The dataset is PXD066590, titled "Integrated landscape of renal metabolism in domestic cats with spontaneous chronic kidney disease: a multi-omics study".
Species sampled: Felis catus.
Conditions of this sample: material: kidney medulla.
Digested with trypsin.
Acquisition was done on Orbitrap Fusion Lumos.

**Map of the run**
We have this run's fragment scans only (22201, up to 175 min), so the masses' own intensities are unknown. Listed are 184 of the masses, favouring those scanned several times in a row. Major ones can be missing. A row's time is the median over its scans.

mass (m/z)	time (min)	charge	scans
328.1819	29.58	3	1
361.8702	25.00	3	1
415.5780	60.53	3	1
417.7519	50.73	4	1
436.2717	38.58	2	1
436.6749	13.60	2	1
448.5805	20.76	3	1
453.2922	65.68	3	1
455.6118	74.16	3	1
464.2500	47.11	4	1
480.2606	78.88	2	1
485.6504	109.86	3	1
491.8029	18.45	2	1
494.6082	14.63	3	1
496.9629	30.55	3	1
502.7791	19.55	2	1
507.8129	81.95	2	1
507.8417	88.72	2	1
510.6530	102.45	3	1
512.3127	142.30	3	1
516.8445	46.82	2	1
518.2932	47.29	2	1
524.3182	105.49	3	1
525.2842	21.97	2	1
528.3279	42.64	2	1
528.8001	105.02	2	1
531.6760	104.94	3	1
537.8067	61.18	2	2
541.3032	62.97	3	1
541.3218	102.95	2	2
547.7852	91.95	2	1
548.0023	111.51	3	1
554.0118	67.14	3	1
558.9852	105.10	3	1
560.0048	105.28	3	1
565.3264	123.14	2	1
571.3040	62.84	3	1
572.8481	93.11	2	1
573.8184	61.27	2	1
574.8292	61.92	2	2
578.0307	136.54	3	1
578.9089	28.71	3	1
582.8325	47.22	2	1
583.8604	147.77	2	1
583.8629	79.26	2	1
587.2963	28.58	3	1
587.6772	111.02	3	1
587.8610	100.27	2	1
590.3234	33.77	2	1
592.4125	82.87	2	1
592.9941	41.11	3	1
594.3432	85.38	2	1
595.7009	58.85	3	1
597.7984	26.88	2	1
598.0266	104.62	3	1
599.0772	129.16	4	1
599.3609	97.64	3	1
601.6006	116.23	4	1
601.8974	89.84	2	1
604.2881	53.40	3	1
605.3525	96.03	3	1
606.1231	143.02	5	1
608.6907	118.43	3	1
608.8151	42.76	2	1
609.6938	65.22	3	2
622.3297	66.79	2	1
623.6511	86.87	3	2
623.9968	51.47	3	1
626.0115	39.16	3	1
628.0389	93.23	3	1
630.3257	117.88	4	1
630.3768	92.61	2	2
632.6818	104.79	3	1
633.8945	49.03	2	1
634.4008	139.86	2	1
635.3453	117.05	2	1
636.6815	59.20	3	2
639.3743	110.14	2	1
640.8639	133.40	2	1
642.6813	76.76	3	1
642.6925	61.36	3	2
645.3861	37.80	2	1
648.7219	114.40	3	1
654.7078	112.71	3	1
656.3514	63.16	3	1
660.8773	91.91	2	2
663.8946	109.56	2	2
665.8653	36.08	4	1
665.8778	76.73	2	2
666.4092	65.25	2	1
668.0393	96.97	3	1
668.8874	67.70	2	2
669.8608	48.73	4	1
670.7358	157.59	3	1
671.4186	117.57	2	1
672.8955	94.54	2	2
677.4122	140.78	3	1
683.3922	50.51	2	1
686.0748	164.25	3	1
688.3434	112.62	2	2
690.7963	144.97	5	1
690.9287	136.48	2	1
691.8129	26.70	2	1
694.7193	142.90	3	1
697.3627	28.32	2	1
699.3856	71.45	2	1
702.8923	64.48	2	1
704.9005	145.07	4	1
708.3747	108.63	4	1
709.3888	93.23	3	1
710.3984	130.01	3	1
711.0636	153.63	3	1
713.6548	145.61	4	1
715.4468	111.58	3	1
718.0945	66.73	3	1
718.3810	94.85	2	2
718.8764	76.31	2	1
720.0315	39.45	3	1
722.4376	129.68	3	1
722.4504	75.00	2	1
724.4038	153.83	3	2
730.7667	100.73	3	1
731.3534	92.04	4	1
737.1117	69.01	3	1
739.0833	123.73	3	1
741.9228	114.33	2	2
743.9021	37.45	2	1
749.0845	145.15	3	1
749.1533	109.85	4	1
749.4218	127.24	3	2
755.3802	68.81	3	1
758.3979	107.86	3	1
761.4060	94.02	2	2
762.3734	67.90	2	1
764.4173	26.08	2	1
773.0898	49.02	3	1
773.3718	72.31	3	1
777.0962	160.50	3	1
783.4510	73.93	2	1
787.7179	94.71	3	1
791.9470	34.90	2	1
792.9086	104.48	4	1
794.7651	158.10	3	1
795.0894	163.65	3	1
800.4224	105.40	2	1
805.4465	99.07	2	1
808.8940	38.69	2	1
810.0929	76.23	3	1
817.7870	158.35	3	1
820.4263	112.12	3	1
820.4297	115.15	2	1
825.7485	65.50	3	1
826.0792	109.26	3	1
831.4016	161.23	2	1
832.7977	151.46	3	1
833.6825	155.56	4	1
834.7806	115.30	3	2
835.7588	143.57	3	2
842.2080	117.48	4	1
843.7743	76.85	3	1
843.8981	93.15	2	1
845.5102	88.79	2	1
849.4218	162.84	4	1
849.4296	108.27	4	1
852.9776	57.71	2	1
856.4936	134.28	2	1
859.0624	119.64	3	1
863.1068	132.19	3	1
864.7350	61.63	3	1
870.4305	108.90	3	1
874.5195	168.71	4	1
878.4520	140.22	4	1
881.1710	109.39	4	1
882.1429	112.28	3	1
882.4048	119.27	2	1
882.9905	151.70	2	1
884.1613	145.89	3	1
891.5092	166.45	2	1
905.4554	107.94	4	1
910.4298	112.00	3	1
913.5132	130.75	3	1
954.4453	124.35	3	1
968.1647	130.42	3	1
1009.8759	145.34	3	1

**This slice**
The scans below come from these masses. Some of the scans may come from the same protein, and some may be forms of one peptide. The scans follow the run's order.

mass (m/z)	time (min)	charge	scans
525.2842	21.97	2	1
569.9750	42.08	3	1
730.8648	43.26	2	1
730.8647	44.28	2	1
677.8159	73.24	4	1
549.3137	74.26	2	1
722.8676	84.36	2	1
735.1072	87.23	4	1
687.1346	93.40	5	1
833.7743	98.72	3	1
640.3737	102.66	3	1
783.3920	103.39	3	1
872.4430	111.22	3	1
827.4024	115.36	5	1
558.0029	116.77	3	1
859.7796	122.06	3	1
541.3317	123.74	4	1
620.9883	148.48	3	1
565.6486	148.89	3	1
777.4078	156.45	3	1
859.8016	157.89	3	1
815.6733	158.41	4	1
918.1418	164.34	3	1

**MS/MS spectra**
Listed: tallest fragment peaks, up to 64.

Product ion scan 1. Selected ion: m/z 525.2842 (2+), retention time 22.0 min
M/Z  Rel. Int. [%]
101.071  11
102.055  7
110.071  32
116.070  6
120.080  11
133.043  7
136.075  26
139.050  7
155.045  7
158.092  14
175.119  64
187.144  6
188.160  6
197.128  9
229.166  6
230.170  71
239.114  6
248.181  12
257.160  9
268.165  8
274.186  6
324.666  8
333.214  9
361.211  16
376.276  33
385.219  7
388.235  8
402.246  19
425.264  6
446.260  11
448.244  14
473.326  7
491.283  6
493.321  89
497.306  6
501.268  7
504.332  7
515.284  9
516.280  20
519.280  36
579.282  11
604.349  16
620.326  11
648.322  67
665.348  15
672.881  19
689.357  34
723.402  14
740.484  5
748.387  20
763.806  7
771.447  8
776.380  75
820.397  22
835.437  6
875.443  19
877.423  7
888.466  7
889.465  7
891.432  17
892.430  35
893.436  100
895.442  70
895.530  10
What it could be:
1. [TMT6plex]-MSAEQVR: 99%
Identified fragments: y1 = 175.119, y2 = 274.186, y3 = 402.246, y6 = 689.357, b1 = 361.211, b2 = 448.244, b3 = 519.280, b4 = 648.322, b5 = 776.380, b6 = 875.443, y1-NH3 = 158.092, y2-NH3 = 257.160, y3-NH3 = 385.219, b3-H2O = 501.268, a1 = 333.214, a3 = 491.283, a4 = 620.326, a5 = 748.387, p-H2O++ = 516.280, imm(Q) = 101.071, imm(E) = 102.055, intact tag = 230.170

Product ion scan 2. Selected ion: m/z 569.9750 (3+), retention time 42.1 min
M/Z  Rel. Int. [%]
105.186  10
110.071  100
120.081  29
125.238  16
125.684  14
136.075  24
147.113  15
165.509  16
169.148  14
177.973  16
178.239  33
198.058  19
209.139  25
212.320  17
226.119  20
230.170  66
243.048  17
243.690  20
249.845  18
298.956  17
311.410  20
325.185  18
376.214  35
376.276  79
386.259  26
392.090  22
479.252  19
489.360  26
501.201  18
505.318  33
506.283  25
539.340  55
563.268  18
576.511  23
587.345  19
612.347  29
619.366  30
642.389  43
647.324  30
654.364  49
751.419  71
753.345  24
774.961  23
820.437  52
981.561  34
What it could be:
1. [TMT6plex]-EFISNHPDYK[TMT6plex]: 99%
Identified fragments: y1 = 376.276, y2 = 539.340, y3 = 654.364, y4 = 751.419, y4++ = 376.214, b2 = 506.283, b3 = 619.366, b5 = 820.437, b6++ = 479.252, imm(H) = 110.071, imm(F) = 120.081, imm(Y) = 136.075, intact tag = 230.170

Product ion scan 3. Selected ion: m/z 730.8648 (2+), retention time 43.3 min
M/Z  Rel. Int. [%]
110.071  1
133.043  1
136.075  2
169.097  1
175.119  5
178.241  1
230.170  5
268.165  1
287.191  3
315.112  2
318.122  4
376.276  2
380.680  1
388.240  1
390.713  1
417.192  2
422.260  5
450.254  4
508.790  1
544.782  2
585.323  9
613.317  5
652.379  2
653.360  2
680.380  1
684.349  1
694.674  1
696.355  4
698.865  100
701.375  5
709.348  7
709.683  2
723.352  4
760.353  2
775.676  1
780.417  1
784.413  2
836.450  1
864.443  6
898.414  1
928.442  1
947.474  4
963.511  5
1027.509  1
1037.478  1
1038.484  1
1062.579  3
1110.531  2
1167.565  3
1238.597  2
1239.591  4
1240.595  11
What it could be:
1. [TMT6plex]-GYYM[Oxidation]PAVVC[Carbamidomethyl]R: 99%
Identified fragments: y1 = 175.119, y6 = 701.375, b1 = 287.191, b2 = 450.254, b3 = 613.317, b4 = 760.353, b6 = 928.442, b7 = 1027.509, y2-NH3 = 318.122, y3-NH3 = 417.192, y6-NH3 = 684.349, y7-CH4SO = 784.413, y8-CH4SO = 947.474, y9-CH4SO = 1110.531, b4-CH4SO = 696.355, b6-CH4SO = 864.443, b7-CH4SO = 963.511, b8-CH4SO = 1062.579, a2 = 422.260, a3 = 585.323, p-CH4SO++ = 698.865, int PAV = 268.165, imm(C(cam)) = 133.043, imm(Y) = 136.075, intact tag = 230.170

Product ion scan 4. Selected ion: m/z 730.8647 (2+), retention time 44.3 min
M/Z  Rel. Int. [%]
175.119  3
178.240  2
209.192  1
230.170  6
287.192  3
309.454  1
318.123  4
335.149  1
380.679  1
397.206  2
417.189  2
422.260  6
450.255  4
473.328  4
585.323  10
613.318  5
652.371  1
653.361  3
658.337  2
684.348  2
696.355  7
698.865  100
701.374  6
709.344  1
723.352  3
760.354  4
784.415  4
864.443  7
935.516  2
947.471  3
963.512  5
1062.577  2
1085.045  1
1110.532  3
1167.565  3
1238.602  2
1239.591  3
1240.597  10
The same precursor as scan 3. Recurring here: that scan's b1, b2, b3, b4, y1 and y6.
What it could be:
1. [TMT6plex]-GYYM[Oxidation]PAVVC[Carbamidomethyl]R: 99%
Identified fragments: y1 = 175.119, y2 = 335.149, y6 = 701.374, b1 = 287.192, b2 = 450.255, b3 = 613.318, b4 = 760.354, y2-NH3 = 318.123, y3-NH3 = 417.189, y6-NH3 = 684.348, y7-CH4SO = 784.415, y8-CH4SO = 947.471, y9-CH4SO = 1110.532, b4-CH4SO = 696.355, b6-CH4SO = 864.443, b7-CH4SO = 963.512, b8-CH4SO = 1062.577, a2 = 422.260, a3 = 585.323, p-CH4SO++ = 698.865, intact tag = 230.170

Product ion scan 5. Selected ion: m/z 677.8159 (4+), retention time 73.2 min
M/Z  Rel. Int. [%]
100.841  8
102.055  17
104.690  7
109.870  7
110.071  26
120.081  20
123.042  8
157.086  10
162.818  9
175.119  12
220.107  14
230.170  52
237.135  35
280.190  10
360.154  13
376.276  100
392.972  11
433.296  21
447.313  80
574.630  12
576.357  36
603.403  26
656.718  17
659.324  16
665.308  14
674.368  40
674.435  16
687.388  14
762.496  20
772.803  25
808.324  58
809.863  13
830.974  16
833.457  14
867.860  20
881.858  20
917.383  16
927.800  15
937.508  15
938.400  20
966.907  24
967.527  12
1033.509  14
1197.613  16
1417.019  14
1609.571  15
What it could be:
1. VHNDAQSFDYDHDAFLGAEEAK[TMT6plex]: 90%
Identified fragments: y1 = 376.276, y2 = 447.313, y3 = 576.357, y6 = 833.457, b2 = 237.135, b13++ = 772.803, b14++ = 808.324, b15++ = 881.858, b16++ = 938.400, b17++ = 966.907, y4-H2O = 687.388, imm(E) = 102.055, imm(H) = 110.071, imm(F) = 120.081, intact tag = 230.170

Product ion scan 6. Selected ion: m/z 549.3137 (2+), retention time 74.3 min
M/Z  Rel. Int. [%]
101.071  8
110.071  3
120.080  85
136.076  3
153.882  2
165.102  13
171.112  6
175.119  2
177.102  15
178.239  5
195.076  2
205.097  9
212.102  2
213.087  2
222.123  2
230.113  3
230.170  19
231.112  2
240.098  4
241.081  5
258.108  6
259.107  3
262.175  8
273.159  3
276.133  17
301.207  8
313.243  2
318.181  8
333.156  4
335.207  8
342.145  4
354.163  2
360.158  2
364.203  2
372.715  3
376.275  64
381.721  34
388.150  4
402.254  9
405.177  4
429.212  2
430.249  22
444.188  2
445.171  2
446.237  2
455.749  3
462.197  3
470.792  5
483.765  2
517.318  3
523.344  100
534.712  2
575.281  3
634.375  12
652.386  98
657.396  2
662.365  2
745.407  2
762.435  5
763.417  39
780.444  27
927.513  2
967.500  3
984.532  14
What it could be:
1. LGFQEFK[TMT6plex]: 99%
Identified fragments: y1 = 376.275, y2 = 523.344, y3 = 652.386, y4 = 780.444, y5 = 927.513, y6 = 984.532, b2 = 171.112, b3 = 318.181, b4 = 446.237, b5 = 575.281, y3-H2O = 634.375, y4-H2O = 762.435, y4-NH3 = 763.417, y4-H2O++ = 381.721, y5-NH3++ = 455.749, y6-NH3 = 967.500, y6-H2O++ = 483.765, b4-NH3 = 429.212, int GF-CO = 177.102, int GF = 205.097, int QE-CO = 230.113, int QE-H2O = 240.098, int QE = 258.108, int FQ = 276.133, int GFQ = 333.156, int FQE = 405.177, int GFQE = 462.197, imm(Q) = 101.071, imm(F) = 120.080, intact tag = 230.170

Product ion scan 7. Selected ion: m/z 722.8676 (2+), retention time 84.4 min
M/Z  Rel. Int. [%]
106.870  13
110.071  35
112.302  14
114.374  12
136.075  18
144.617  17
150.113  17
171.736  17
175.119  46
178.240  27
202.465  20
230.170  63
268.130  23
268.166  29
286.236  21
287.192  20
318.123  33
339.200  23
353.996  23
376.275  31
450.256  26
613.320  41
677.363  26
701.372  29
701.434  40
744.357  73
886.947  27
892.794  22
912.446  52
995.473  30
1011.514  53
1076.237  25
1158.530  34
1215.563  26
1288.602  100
Compared with scan 4, this peptide measures about 15.99 Da lighter. Shared peaks include scan 4's b1, b2, b3, y1 and y6. Moved by the same mass: that scan's b4 to 744.357.
What it could be:
1. [TMT6plex]-GYYMPAVVC[Carbamidomethyl]R: 99%
Identified fragments: y1 = 175.119, y6 = 701.372, y8 = 995.473, y9 = 1158.530, b1 = 287.192, b2 = 450.256, b3 = 613.320, b4 = 744.357, b6 = 912.446, b7 = 1011.514, y2-NH3 = 318.123, int PAV = 268.166, imm(Y) = 136.075, intact tag = 230.170

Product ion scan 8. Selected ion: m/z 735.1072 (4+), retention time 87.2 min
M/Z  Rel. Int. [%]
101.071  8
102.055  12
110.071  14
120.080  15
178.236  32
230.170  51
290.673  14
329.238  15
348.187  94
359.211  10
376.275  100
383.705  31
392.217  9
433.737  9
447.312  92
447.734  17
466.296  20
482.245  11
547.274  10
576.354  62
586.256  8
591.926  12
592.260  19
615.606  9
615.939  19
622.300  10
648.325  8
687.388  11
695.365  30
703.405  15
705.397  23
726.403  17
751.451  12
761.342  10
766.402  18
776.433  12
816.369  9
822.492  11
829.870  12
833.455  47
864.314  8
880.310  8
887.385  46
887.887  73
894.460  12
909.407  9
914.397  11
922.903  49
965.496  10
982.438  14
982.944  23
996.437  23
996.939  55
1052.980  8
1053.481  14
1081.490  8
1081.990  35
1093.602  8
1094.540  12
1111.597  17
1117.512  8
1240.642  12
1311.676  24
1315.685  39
Against scan 5, the neutral mass is about 229.17 Da heavier. Shared peaks include that scan's y1, y2, y3 and y6. Shifted by that mass, divided by the ion's charge: scan 5's b2 to 466.296, b13++ to 887.385, b14++ to 922.903, b15++ to 996.437, b16++ to 1052.980.
What it could be:
1. [TMT6plex]-VHNDAQSFDYDHDAFLGAEEAK[TMT6plex]: 99%
Identified fragments: y1 = 376.275, y2 = 447.312, y3 = 576.354, y4 = 705.397, y5 = 776.433, y6 = 833.455, y8 = 1093.602, b1 = 329.238, b2 = 466.296, b3++ = 290.673, b4 = 695.365, b4++ = 348.187, b5 = 766.402, b5++ = 383.705, b6 = 894.460, b6++ = 447.734, b9++ = 622.300, b11++ = 761.342, b12++ = 829.870, b13++ = 887.385, b13+++ = 591.926, b14++ = 922.903, b14+++ = 615.606, b15++ = 996.437, b16++ = 1052.980, b17++ = 1081.490, y4-H2O = 687.388, b7-H2O++ = 482.245, b14-NH3++ = 914.397, imm(Q) = 101.071, imm(E) = 102.055, imm(H) = 110.071, imm(F) = 120.080, intact tag = 230.170, b13+++ isotope = 592.260, b13++ isotope = 887.887, b16++ isotope = 1053.481

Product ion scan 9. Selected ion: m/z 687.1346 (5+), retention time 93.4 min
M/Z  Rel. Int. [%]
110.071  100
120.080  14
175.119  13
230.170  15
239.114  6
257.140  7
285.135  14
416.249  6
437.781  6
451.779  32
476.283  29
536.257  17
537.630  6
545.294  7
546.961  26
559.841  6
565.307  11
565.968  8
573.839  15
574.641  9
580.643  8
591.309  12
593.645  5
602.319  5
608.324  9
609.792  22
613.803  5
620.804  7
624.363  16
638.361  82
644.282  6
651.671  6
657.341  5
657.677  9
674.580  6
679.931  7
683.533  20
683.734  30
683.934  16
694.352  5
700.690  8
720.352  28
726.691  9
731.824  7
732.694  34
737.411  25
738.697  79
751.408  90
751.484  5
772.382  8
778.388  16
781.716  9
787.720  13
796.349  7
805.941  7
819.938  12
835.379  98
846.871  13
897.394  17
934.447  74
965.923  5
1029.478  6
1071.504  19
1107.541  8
What it could be:
1. [TMT6plex]-WEK[TMT6plex]PFEPEHTTEEDFHVDEDTTVR: 99%
Identified fragments: y1 = 175.119, y4 = 476.283, y5 = 591.309, y6 = 720.352, y7 = 835.379, y8 = 934.447, y9 = 1071.504, y9++ = 536.257, y10++ = 609.792, y12++ = 731.824, y13++ = 796.349, y14++ = 846.871, y15++ = 897.394, y16++ = 965.923, y16+++ = 644.282, b1 = 416.249, b2 = 545.294, b3++ = 451.779, b5++ = 573.839, b6++ = 638.361, b8++ = 751.408, b9++ = 819.938, b9+++ = 546.961, b10+++ = 580.643, b12+++ = 657.341, b14++ = 1107.541, b14+++ = 738.697, b15+++ = 787.720, p-H2O^5 = 683.533, p-NH3^5 = 683.734, int HT = 239.114, int FH-CO = 257.140, int FH = 285.135, imm(H) = 110.071, imm(F) = 120.080, intact tag = 230.170, b12+++ isotope = 657.677, p-NH3^5 isotope = 683.934

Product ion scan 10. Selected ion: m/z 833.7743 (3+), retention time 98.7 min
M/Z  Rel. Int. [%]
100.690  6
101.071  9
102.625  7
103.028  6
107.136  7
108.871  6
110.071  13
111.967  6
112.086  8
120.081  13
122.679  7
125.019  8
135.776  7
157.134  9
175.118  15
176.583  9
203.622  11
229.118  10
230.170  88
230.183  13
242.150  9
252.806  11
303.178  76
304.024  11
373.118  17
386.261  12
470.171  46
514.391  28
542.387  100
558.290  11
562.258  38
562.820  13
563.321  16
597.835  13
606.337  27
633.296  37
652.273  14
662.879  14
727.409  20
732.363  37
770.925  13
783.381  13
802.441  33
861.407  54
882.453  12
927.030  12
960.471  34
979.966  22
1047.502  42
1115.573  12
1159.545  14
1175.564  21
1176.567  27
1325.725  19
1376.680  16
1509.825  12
What it could be:
1. ALK[TMT6plex]PPC[Carbamidomethyl]DLSLQSVEVAGSDGAR: 99%
Identified fragments: y1 = 175.118, y3 = 303.178, y6 = 562.258, y7 = 633.296, y8 = 732.363, y9 = 861.407, y10 = 960.471, y11 = 1047.502, y12 = 1175.564, b3 = 542.387, b8++ = 562.820, b9++ = 606.337, b10++ = 662.879, a2 = 157.134, a3 = 514.391, int DL = 229.118, int LQ = 242.150, int PC[Carbamidomethyl]D = 373.118, int PPC[Carbamidomethyl]D = 470.171, imm(Q) = 101.071, imm(R-NH3) = 112.086, intact tag = 230.170, b8++ isotope = 563.321, y12 isotope = 1176.567

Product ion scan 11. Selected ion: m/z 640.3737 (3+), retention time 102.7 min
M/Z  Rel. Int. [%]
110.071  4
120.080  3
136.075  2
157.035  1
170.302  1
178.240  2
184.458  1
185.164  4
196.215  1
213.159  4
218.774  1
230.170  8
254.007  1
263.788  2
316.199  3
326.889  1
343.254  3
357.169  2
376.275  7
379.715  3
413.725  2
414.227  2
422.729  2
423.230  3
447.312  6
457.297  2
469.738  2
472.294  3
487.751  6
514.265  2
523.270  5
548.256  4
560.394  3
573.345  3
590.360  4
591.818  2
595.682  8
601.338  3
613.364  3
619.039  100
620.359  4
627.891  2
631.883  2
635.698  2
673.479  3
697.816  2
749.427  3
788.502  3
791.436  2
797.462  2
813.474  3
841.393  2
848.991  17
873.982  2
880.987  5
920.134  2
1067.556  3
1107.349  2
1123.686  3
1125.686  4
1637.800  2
What it could be:
1. [TMT6plex]-LEEM[Oxidation]LNRDILAK[TMT6plex]: 90%
Identified fragments: y1 = 376.275, y2 = 447.312, y3 = 560.394, y4 = 673.479, y5 = 788.502, b1 = 343.254, b2 = 472.294, b3 = 601.338, b5-CH4SO = 797.462, a3 = 573.345, p-CH4SO+++ = 619.039, intact tag = 230.170

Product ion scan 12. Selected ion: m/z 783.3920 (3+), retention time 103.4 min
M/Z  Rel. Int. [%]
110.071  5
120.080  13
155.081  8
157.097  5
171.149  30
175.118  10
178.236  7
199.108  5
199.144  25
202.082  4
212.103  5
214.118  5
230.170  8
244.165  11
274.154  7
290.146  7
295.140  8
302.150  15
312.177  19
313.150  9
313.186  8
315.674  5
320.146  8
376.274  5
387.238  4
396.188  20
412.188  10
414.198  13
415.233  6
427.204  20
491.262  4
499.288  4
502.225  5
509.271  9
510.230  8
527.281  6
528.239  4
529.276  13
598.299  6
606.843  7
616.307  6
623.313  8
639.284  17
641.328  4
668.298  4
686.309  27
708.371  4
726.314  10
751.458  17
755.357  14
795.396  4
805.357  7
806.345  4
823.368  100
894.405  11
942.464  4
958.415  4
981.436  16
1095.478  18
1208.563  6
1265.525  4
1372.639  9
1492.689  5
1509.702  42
What it could be:
1. VVNPTNTIPGFLNSAPSPDDRH: 99%
Identified fragments: y2 = 312.177, y3 = 427.204, y5 = 639.284, y5++ = 320.146, y6 = 726.314, y7 = 823.368, y7++ = 412.188, y8 = 894.405, y9 = 981.436, y10 = 1095.478, y11 = 1208.563, y14 = 1509.702, y14++ = 755.357, b2 = 199.144, b3 = 313.186, y7-H2O = 805.357, y7-NH3 = 806.345, y14-NH3 = 1492.689, b7-H2O = 708.371, a2 = 171.149, int PG = 155.081, int PT = 199.108, int NS = 202.082, int NP = 212.103, int VN = 214.118, int NPT-H2O = 295.140, int PGF = 302.150, int NPT = 313.150, int PTNT = 414.198, int IPGF = 415.233, int PTNTI = 527.281, int PGFLN = 529.276, int PGFLNS = 616.307, int PSPDDR = 668.298, imm(H) = 110.071, imm(F) = 120.080

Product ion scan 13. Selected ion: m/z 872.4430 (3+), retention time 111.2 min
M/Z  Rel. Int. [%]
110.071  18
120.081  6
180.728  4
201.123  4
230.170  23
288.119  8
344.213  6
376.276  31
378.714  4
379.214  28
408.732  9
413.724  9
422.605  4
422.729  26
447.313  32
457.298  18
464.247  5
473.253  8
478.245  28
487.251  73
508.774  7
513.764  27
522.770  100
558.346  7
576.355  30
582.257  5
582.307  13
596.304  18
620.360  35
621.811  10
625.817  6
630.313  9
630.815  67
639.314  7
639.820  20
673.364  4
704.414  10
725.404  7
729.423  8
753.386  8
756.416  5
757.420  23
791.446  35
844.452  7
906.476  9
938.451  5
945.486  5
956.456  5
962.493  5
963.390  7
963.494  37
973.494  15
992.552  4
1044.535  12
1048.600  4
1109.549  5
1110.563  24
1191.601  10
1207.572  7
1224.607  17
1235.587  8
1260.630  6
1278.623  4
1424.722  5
What it could be:
1. [TMT6plex]-NLYHSEAFSINFGDSQEAK[TMT6plex]: 99%
Identified fragments: y1 = 376.276, y2 = 447.313, y3 = 576.355, y4 = 704.414, y5 = 791.446, y6 = 906.476, y7 = 963.494, y8 = 1110.563, y9 = 1224.607, y11 = 1424.722, b1 = 344.213, b2 = 457.298, b3 = 620.360, b4 = 757.420, b4++ = 379.214, b5 = 844.452, b5++ = 422.729, b6 = 973.494, b6++ = 487.251, b7 = 1044.535, b7++ = 522.770, b8 = 1191.601, b8++ = 596.304, b9 = 1278.623, b9++ = 639.820, b11++ = 753.386, b15++ = 956.456, y3-H2O = 558.346, y7-H2O = 945.486, y9-NH3 = 1207.572, b5-H2O++ = 413.724, b6-H2O++ = 478.245, b7-H2O++ = 513.764, b9-H2O = 1260.630, b9-H2O++ = 630.815, a4 = 729.423, int SI = 201.123, int SEA = 288.119, imm(H) = 110.071, imm(F) = 120.081, intact tag = 230.170

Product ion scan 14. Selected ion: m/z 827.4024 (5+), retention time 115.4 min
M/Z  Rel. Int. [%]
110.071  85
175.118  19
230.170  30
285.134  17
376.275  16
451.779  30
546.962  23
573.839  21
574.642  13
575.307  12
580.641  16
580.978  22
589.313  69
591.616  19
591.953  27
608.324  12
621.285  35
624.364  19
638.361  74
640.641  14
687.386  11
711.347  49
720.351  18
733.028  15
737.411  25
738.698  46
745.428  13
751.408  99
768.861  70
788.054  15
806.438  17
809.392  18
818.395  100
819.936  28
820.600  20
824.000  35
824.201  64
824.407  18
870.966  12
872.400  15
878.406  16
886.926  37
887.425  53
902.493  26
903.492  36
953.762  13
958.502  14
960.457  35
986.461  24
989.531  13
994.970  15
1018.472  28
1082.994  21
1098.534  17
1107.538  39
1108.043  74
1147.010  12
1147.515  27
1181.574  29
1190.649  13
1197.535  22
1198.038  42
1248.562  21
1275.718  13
Relative to scan 9, this peptide measures about 701.34 Da heavier. Shared peaks include scan 9's b6++, b8++, b9++, b9+++, b10+++, b14++, b14+++ and y1. Shifted by that mass, divided by the ion's charge: that scan's y9++ to 886.926 (y15++ here), y10++ to 960.457 (y16++ here), y13++ to 1147.010 (y19++ here), y14++ to 1197.535 (y20++ here).
What it could be:
1. [TMT6plex]-WEK[TMT6plex]PFEPEHTTEEDFHVDEDTTVRVPMMSR: 99%
Identified fragments: y1 = 175.118, y5 = 621.285, y6 = 720.351, y10++ = 589.313, y12++ = 711.347, y13++ = 768.861, y14++ = 818.395, y15++ = 886.926, y15+++ = 591.616, y16++ = 960.457, y16+++ = 640.641, y19++ = 1147.010, y20++ = 1197.535, b3++ = 451.779, b5++ = 573.839, b6 = 1275.718, b6++ = 638.361, b8++ = 751.408, b9++ = 819.936, b9+++ = 546.962, b10+++ = 580.641, b14++ = 1107.538, b14+++ = 738.698, y8-NH3 = 958.502, y14-H2O++ = 809.392, y15-NH3++ = 878.406, b14-H2O++ = 1098.534, p-NH3^5 = 824.000, int FH = 285.134, imm(H) = 110.071, intact tag = 230.170, b10+++ isotope = 580.978, y15+++ isotope = 591.953, p-NH3^5 isotope = 824.201, p-NH3^5 2nd isotope = 824.407, y15++ isotope = 887.425, b14++ isotope = 1108.043, y19++ isotope = 1147.515, y20++ isotope = 1198.038

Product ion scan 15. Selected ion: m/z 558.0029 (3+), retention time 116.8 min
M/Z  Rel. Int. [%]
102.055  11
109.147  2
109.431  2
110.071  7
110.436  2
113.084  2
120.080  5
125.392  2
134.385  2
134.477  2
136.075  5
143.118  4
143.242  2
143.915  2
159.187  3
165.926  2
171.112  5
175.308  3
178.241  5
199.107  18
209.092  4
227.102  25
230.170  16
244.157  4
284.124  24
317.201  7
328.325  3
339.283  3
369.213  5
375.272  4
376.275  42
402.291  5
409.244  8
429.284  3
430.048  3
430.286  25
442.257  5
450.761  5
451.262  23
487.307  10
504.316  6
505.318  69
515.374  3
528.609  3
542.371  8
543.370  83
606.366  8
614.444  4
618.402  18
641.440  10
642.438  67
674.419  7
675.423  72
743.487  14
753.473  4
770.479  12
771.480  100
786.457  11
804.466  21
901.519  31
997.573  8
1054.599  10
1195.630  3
What it could be:
1. [TMT6plex]-SLLVEPEGLEK[TMT6plex]: 98%
Identified fragments: y1 = 376.275, y2 = 505.318, y3 = 618.402, y4 = 675.423, y5 = 804.466, y6 = 901.519, y6++ = 451.262, b1 = 317.201, b2 = 430.286, b3 = 543.370, b4 = 642.438, b5 = 771.480, b7 = 997.573, b8 = 1054.599, y2-H2O = 487.307, y2-H2O++ = 244.157, y5-H2O = 786.457, y6-H2O++ = 442.257, b5-H2O = 753.473, a2 = 402.291, a3 = 515.374, a4 = 614.444, a5 = 743.487, int GL-CO = 143.118, int GL = 171.112, int EP-CO = 199.107, int EP-H2O = 209.092, int EP = 227.102, int PEG = 284.124, imm(E) = 102.055, intact tag = 230.170

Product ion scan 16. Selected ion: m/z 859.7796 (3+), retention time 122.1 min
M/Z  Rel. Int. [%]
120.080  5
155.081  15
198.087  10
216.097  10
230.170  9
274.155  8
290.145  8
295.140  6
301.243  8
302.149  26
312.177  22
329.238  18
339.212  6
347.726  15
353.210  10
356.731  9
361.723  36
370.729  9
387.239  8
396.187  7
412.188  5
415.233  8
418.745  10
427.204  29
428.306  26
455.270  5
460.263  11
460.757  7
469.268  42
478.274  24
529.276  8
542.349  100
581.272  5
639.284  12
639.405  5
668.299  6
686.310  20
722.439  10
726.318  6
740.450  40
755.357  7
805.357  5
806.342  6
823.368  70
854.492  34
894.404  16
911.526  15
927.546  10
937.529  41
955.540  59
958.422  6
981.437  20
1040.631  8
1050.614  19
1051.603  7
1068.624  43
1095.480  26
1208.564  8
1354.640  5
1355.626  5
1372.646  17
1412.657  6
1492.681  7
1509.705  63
Compared with scan 12, this peptide measures about 229.16 Da heavier. Shared peaks include that scan's y7, y7++, y8, y9, y10, y11, y14 and y14++. Shifted by that mass: that scan's b2 to 428.306, b3 to 542.349.
What it could be:
1. [TMT6plex]-VVNPTNTIPGFLNSAPSPDDRH: 99%
Identified fragments: y2 = 312.177, y3 = 427.204, y5 = 639.284, y6 = 726.318, y7 = 823.368, y7++ = 412.188, y8 = 894.404, y9 = 981.437, y10 = 1095.480, y11 = 1208.564, y12 = 1355.626, y13 = 1412.657, y14 = 1509.705, y14++ = 755.357, b1 = 329.238, b2 = 428.306, b3 = 542.349, b4 = 639.405, b5 = 740.450, b6 = 854.492, b7 = 955.540, b8 = 1068.624, y7-H2O = 805.357, y7-NH3 = 806.342, y14-NH3 = 1492.681, b5-H2O = 722.439, b7-H2O = 937.529, b8-H2O = 1050.614, b8-NH3 = 1051.603, a1 = 301.243, a7 = 927.546, a8 = 1040.631, int PG = 155.081, int TN-H2O = 198.087, int TN = 216.097, int PGF = 302.149, int IPGF = 415.233, int PGFLN = 529.276, int PSPDDR = 668.299, imm(F) = 120.080, intact tag = 230.170

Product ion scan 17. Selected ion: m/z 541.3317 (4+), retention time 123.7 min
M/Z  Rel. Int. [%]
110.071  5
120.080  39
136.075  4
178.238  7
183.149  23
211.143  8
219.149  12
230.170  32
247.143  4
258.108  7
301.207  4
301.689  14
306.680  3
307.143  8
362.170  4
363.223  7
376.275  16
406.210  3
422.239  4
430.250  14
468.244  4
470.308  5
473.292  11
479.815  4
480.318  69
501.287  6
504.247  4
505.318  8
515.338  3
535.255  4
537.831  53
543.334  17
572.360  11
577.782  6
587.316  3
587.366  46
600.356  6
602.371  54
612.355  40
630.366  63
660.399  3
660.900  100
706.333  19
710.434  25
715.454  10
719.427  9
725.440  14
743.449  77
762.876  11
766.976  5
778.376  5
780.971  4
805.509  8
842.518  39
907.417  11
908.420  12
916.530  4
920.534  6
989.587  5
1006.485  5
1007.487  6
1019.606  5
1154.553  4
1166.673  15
What it could be:
1. [TMT6plex]-AELSLVFVDK[TMT6plex]PEK[TMT6plex]: 99%
Identified fragments: y1 = 376.275, y2 = 505.318, y3 = 602.371, y3++ = 301.689, y4++ = 480.318, y5++ = 537.831, y6++ = 587.366, y7++ = 660.900, y8++ = 710.434, y9++ = 766.976, b1 = 301.207, b2 = 430.250, b3 = 543.334, b4 = 630.366, b5 = 743.449, b6 = 842.518, b7 = 989.587, b10++ = 780.971, b4-H2O = 612.355, b5-H2O = 725.440, a3 = 515.338, a5 = 715.454, int VF-CO = 219.149, int VF = 247.143, int FVD = 362.170, int DK[TMT6plex] = 473.292, int VDK[TMT6plex] = 572.360, int FVDK[TMT6plex] = 719.427, imm(F) = 120.080, intact tag = 230.170

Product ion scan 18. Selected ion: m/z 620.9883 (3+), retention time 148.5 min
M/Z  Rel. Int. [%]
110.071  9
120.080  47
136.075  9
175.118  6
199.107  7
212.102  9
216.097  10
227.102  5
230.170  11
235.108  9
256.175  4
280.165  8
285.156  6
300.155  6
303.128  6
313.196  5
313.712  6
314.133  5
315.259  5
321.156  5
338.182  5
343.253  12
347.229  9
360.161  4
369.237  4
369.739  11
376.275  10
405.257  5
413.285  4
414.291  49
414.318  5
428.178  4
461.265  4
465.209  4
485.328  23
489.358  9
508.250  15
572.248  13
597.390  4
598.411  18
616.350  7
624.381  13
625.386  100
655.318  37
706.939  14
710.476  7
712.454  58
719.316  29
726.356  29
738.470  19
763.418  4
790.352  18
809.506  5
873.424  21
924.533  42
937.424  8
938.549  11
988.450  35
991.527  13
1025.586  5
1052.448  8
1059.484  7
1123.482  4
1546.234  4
What it could be:
1. [TMT6plex]-IAPNLADFAFSM[Oxidation]YR: 99%
Identified fragments: y1 = 175.118, y2 = 338.182, y4 = 572.248, y5 = 719.316, y5++ = 360.161, y6 = 790.352, y7 = 937.424, y8 = 1052.448, y9 = 1123.482, b1 = 343.253, b2 = 414.291, b4 = 625.386, b5 = 738.470, b6 = 809.506, b7 = 924.533, y2-NH3 = 321.156, y4-CH4SO = 508.250, y5-CH4SO = 655.318, y6-CH4SO = 726.356, y7-CH4SO = 873.424, y8-CH4SO = 988.450, y9-CH4SO = 1059.484, a1 = 315.259, a4 = 597.390, a5 = 710.476, int PN = 212.102, int FS = 235.108, int LAD = 300.155, imm(F) = 120.080, imm(Y) = 136.075, intact tag = 230.170

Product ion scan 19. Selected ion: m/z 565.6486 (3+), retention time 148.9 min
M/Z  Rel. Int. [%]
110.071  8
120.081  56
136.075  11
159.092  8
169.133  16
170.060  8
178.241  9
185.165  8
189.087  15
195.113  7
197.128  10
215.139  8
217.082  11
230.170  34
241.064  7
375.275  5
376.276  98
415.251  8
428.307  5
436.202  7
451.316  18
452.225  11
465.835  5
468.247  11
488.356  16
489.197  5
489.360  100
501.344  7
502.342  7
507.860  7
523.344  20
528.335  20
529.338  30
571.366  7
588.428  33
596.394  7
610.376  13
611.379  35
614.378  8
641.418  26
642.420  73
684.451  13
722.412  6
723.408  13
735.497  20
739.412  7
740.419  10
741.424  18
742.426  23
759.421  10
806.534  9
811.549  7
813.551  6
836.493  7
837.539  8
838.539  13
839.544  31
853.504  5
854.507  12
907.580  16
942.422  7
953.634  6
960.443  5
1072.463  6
What it could be:
1. SEGNTWLTAFVLK[TMT6plex]: 99%
Identified fragments: y1 = 376.276, y2 = 489.360, y3 = 588.428, y4 = 735.497, y5 = 806.534, y6 = 907.580, b2 = 217.082, b5 = 489.197, b9 = 960.443, a2 = 189.087, imm(F) = 120.081, imm(W) = 159.092, intact tag = 230.170

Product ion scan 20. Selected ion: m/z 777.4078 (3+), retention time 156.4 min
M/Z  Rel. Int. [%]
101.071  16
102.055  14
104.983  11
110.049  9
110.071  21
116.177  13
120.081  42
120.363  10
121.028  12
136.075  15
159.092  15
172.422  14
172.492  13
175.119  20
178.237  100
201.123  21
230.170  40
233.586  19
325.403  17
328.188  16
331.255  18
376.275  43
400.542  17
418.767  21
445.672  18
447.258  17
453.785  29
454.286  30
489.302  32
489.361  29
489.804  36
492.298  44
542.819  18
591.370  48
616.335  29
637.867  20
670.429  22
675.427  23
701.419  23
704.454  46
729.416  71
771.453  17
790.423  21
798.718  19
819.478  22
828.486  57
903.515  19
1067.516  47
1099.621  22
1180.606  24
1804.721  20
What it could be:
1. [TMT6plex]-VYVLDQDSLSMDLEFGIR via the M+1 peak: 75%
Identified fragments: y1 = 175.119, y9 = 1067.516, y10 = 1180.606, b2 = 492.298, b3 = 591.370, b4 = 704.454, b5 = 819.478, int VLD = 328.188, imm(Q) = 101.071, imm(E) = 102.055, imm(F) = 120.081, imm(Y) = 136.075, intact tag = 230.170

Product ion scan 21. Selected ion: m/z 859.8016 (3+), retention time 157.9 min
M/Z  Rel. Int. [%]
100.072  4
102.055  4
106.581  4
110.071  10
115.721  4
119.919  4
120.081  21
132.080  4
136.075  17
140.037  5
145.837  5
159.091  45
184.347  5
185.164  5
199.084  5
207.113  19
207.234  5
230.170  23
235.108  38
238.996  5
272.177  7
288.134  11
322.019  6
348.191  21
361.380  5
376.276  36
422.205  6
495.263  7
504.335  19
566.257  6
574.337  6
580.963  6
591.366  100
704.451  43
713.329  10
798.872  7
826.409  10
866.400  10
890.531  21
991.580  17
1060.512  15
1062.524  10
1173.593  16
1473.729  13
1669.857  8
What it could be:
1. AYIFIDEAHITQALTWLSQK[TMT6plex]: 99%
Identified fragments: y1 = 376.276, y2 = 504.335, y3 = 591.366, y4 = 704.451, y5 = 890.531, y6 = 991.580, b2 = 235.108, b3 = 348.191, b4 = 495.263, b9 = 1060.512, b10 = 1173.593, b13 = 1473.729, y3-NH3 = 574.337, b15-H2O = 1669.857, a2 = 207.113, int TW = 288.134, imm(E) = 102.055, imm(H) = 110.071, imm(F) = 120.081, imm(Y) = 136.075, imm(W) = 159.091, intact tag = 230.170

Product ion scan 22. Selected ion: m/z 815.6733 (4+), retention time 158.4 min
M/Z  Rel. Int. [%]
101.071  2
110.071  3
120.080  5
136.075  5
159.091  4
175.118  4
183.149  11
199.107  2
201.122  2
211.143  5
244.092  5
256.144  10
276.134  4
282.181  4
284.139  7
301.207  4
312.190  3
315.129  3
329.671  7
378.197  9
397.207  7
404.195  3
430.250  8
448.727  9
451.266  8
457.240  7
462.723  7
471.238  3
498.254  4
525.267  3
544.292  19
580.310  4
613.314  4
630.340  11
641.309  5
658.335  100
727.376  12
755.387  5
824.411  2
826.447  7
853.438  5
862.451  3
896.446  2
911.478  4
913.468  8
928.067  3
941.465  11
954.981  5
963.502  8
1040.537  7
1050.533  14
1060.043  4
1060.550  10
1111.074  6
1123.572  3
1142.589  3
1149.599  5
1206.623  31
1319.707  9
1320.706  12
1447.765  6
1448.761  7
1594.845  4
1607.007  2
What it could be:
1. [TMT6plex]-AENNPWVTPIADQFQLGVSHVFEYIR: 99%
Identified fragments: y1 = 175.118, y3 = 451.266, y4 = 580.310, y5 = 727.376, y6 = 826.447, y7 = 963.502, y8 = 1050.533, y9 = 1149.599, y10 = 1206.623, y11 = 1319.707, y12 = 1447.765, y13 = 1594.845, y15+++ = 613.314, y16++ = 954.981, y18++ = 1060.043, b1 = 301.207, b2 = 430.250, b3 = 544.292, b4 = 658.335, b5 = 755.387, b6 = 941.465, b7 = 1040.537, y14-NH3++ = 853.438, b4-NH3 = 641.309, b8-H2O = 1123.572, a4 = 630.340, a6 = 913.468, int PI-CO = 183.149, int TP = 199.107, int VT = 201.122, int PI = 211.143, int EN = 244.092, int PW-CO = 256.144, int QF = 276.134, int PIA = 282.181, int PW = 284.139, int TPI = 312.190, int ADQ = 315.129, int PIAD = 397.207, int QFQ = 404.195, int SHVF = 471.238, int PIADQ = 525.267, imm(Q) = 101.071, imm(H) = 110.071, imm(F) = 120.080, imm(Y) = 136.075, imm(W) = 159.091, y11 isotope = 1320.706, y12 isotope = 1448.761

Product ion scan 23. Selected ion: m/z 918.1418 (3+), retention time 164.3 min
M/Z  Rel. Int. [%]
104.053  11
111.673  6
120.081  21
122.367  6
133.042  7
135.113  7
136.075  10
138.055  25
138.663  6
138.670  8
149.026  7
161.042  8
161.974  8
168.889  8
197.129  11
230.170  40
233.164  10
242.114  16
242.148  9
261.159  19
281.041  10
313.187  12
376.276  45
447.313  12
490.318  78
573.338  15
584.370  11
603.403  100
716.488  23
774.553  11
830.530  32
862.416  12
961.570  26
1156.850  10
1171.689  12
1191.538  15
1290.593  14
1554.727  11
What it could be:
1. LFAQLAGDDMEVSATELMNILNK[TMT6plex]: 90%
Identified fragments: y1 = 376.276, y2 = 490.318, y3 = 603.403, y4 = 716.488, y5 = 830.530, y6 = 961.570, b2 = 261.159, b5 = 573.338, b11 = 1191.538, b12 = 1290.593, a2 = 233.164, int QL = 242.148, int AQL = 313.187, imm(M) = 104.053, imm(F) = 120.081, intact tag = 230.170

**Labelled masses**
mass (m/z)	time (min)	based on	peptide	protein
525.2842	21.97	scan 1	[TMT6plex]-MSAEQVR	SPP2
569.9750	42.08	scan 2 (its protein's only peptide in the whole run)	[TMT6plex]-EFISNHPDYK[TMT6plex]	GCLC (rests on one peptide)
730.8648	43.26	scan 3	[TMT6plex]-GYYM[Oxidation]PAVVC[Carbamidomethyl]R	SPP2
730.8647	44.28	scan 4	[TMT6plex]-GYYM[Oxidation]PAVVC[Carbamidomethyl]R	SPP2
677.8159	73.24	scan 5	VHNDAQSFDYDHDAFLGAEEAK[TMT6plex]	CALU
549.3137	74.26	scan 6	LGFQEFK[TMT6plex]	PCYOX1
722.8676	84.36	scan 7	[TMT6plex]-GYYMPAVVC[Carbamidomethyl]R	SPP2
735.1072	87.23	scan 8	[TMT6plex]-VHNDAQSFDYDHDAFLGAEEAK[TMT6plex]	CALU
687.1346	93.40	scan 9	[TMT6plex]-WEK[TMT6plex]PFEPEHTTEEDFHVDEDTTVR	SERPINA4
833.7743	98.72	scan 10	ALK[TMT6plex]PPC[Carbamidomethyl]DLSLQSVEVAGSDGAR	ACSL1
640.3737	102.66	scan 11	[TMT6plex]-LEEM[Oxidation]LNRDILAK[TMT6plex]	SERPINA4
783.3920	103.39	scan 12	VVNPTNTIPGFLNSAPSPDDRH	SERPINA4
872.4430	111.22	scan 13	[TMT6plex]-NLYHSEAFSINFGDSQEAK[TMT6plex]	SERPINA4
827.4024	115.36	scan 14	[TMT6plex]-WEK[TMT6plex]PFEPEHTTEEDFHVDEDTTVRVPMMSR	SERPINA4
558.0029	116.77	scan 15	[TMT6plex]-SLLVEPEGLEK[TMT6plex]	A2M
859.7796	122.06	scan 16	[TMT6plex]-VVNPTNTIPGFLNSAPSPDDRH	SERPINA4
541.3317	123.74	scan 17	[TMT6plex]-AELSLVFVDK[TMT6plex]PEK[TMT6plex]	ACSL1
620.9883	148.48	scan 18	[TMT6plex]-IAPNLADFAFSM[Oxidation]YR	SERPINA4
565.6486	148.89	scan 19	SEGNTWLTAFVLK[TMT6plex]	A2M
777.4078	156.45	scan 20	[TMT6plex]-VYVLDQDSLSMDLEFGIR via the M+1 peak (uncertain)	SPP2, if the peptide is right
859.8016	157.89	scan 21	AYIFIDEAHITQALTWLSQK[TMT6plex]	A2M
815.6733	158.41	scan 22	[TMT6plex]-AENNPWVTPIADQFQLGVSHVFEYIR	RSU1
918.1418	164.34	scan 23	LFAQLAGDDMEVSATELMNILNK[TMT6plex]	PCYOX1

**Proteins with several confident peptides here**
- Scans 1, 3, 4 and 7: 2 peptides of Secreted phosphoprotein 24 (SPP2, A0ABI8A913). These scans cover residues 142-151 and 156-162 of its 243 residues. Scan 20 may belong here too.
- Scans 6 and 23: 2 peptides of EF-hand domain-containing protein (PCYOX1, A0ABI7ZTT2). These scans cover residues 130-152 and 185-191 of its 294 residues.
- Scans 9, 11, 12, 13, 14, 16 and 18: 6 peptides of Serpin domain-containing protein (SERPINA4, A0ABI7Y024). These scans cover residues 117-130, 227-245, 285-314, 354-365 and 479-500 of its 500 residues.
- Scans 10 and 17: 2 peptides of Long-chain-fatty-acid--CoA ligase (ACSL1, A0ABI7X0R7). These scans cover residues 50-71 and 193-205 of its 724 residues.
- Scans 15, 19 and 21: 3 peptides of Alpha-2-macroglobulin (A2M, A0ABI7YCN6). These scans cover residues 892-902, 1025-1037 and 1044-1063 of its 1464 residues.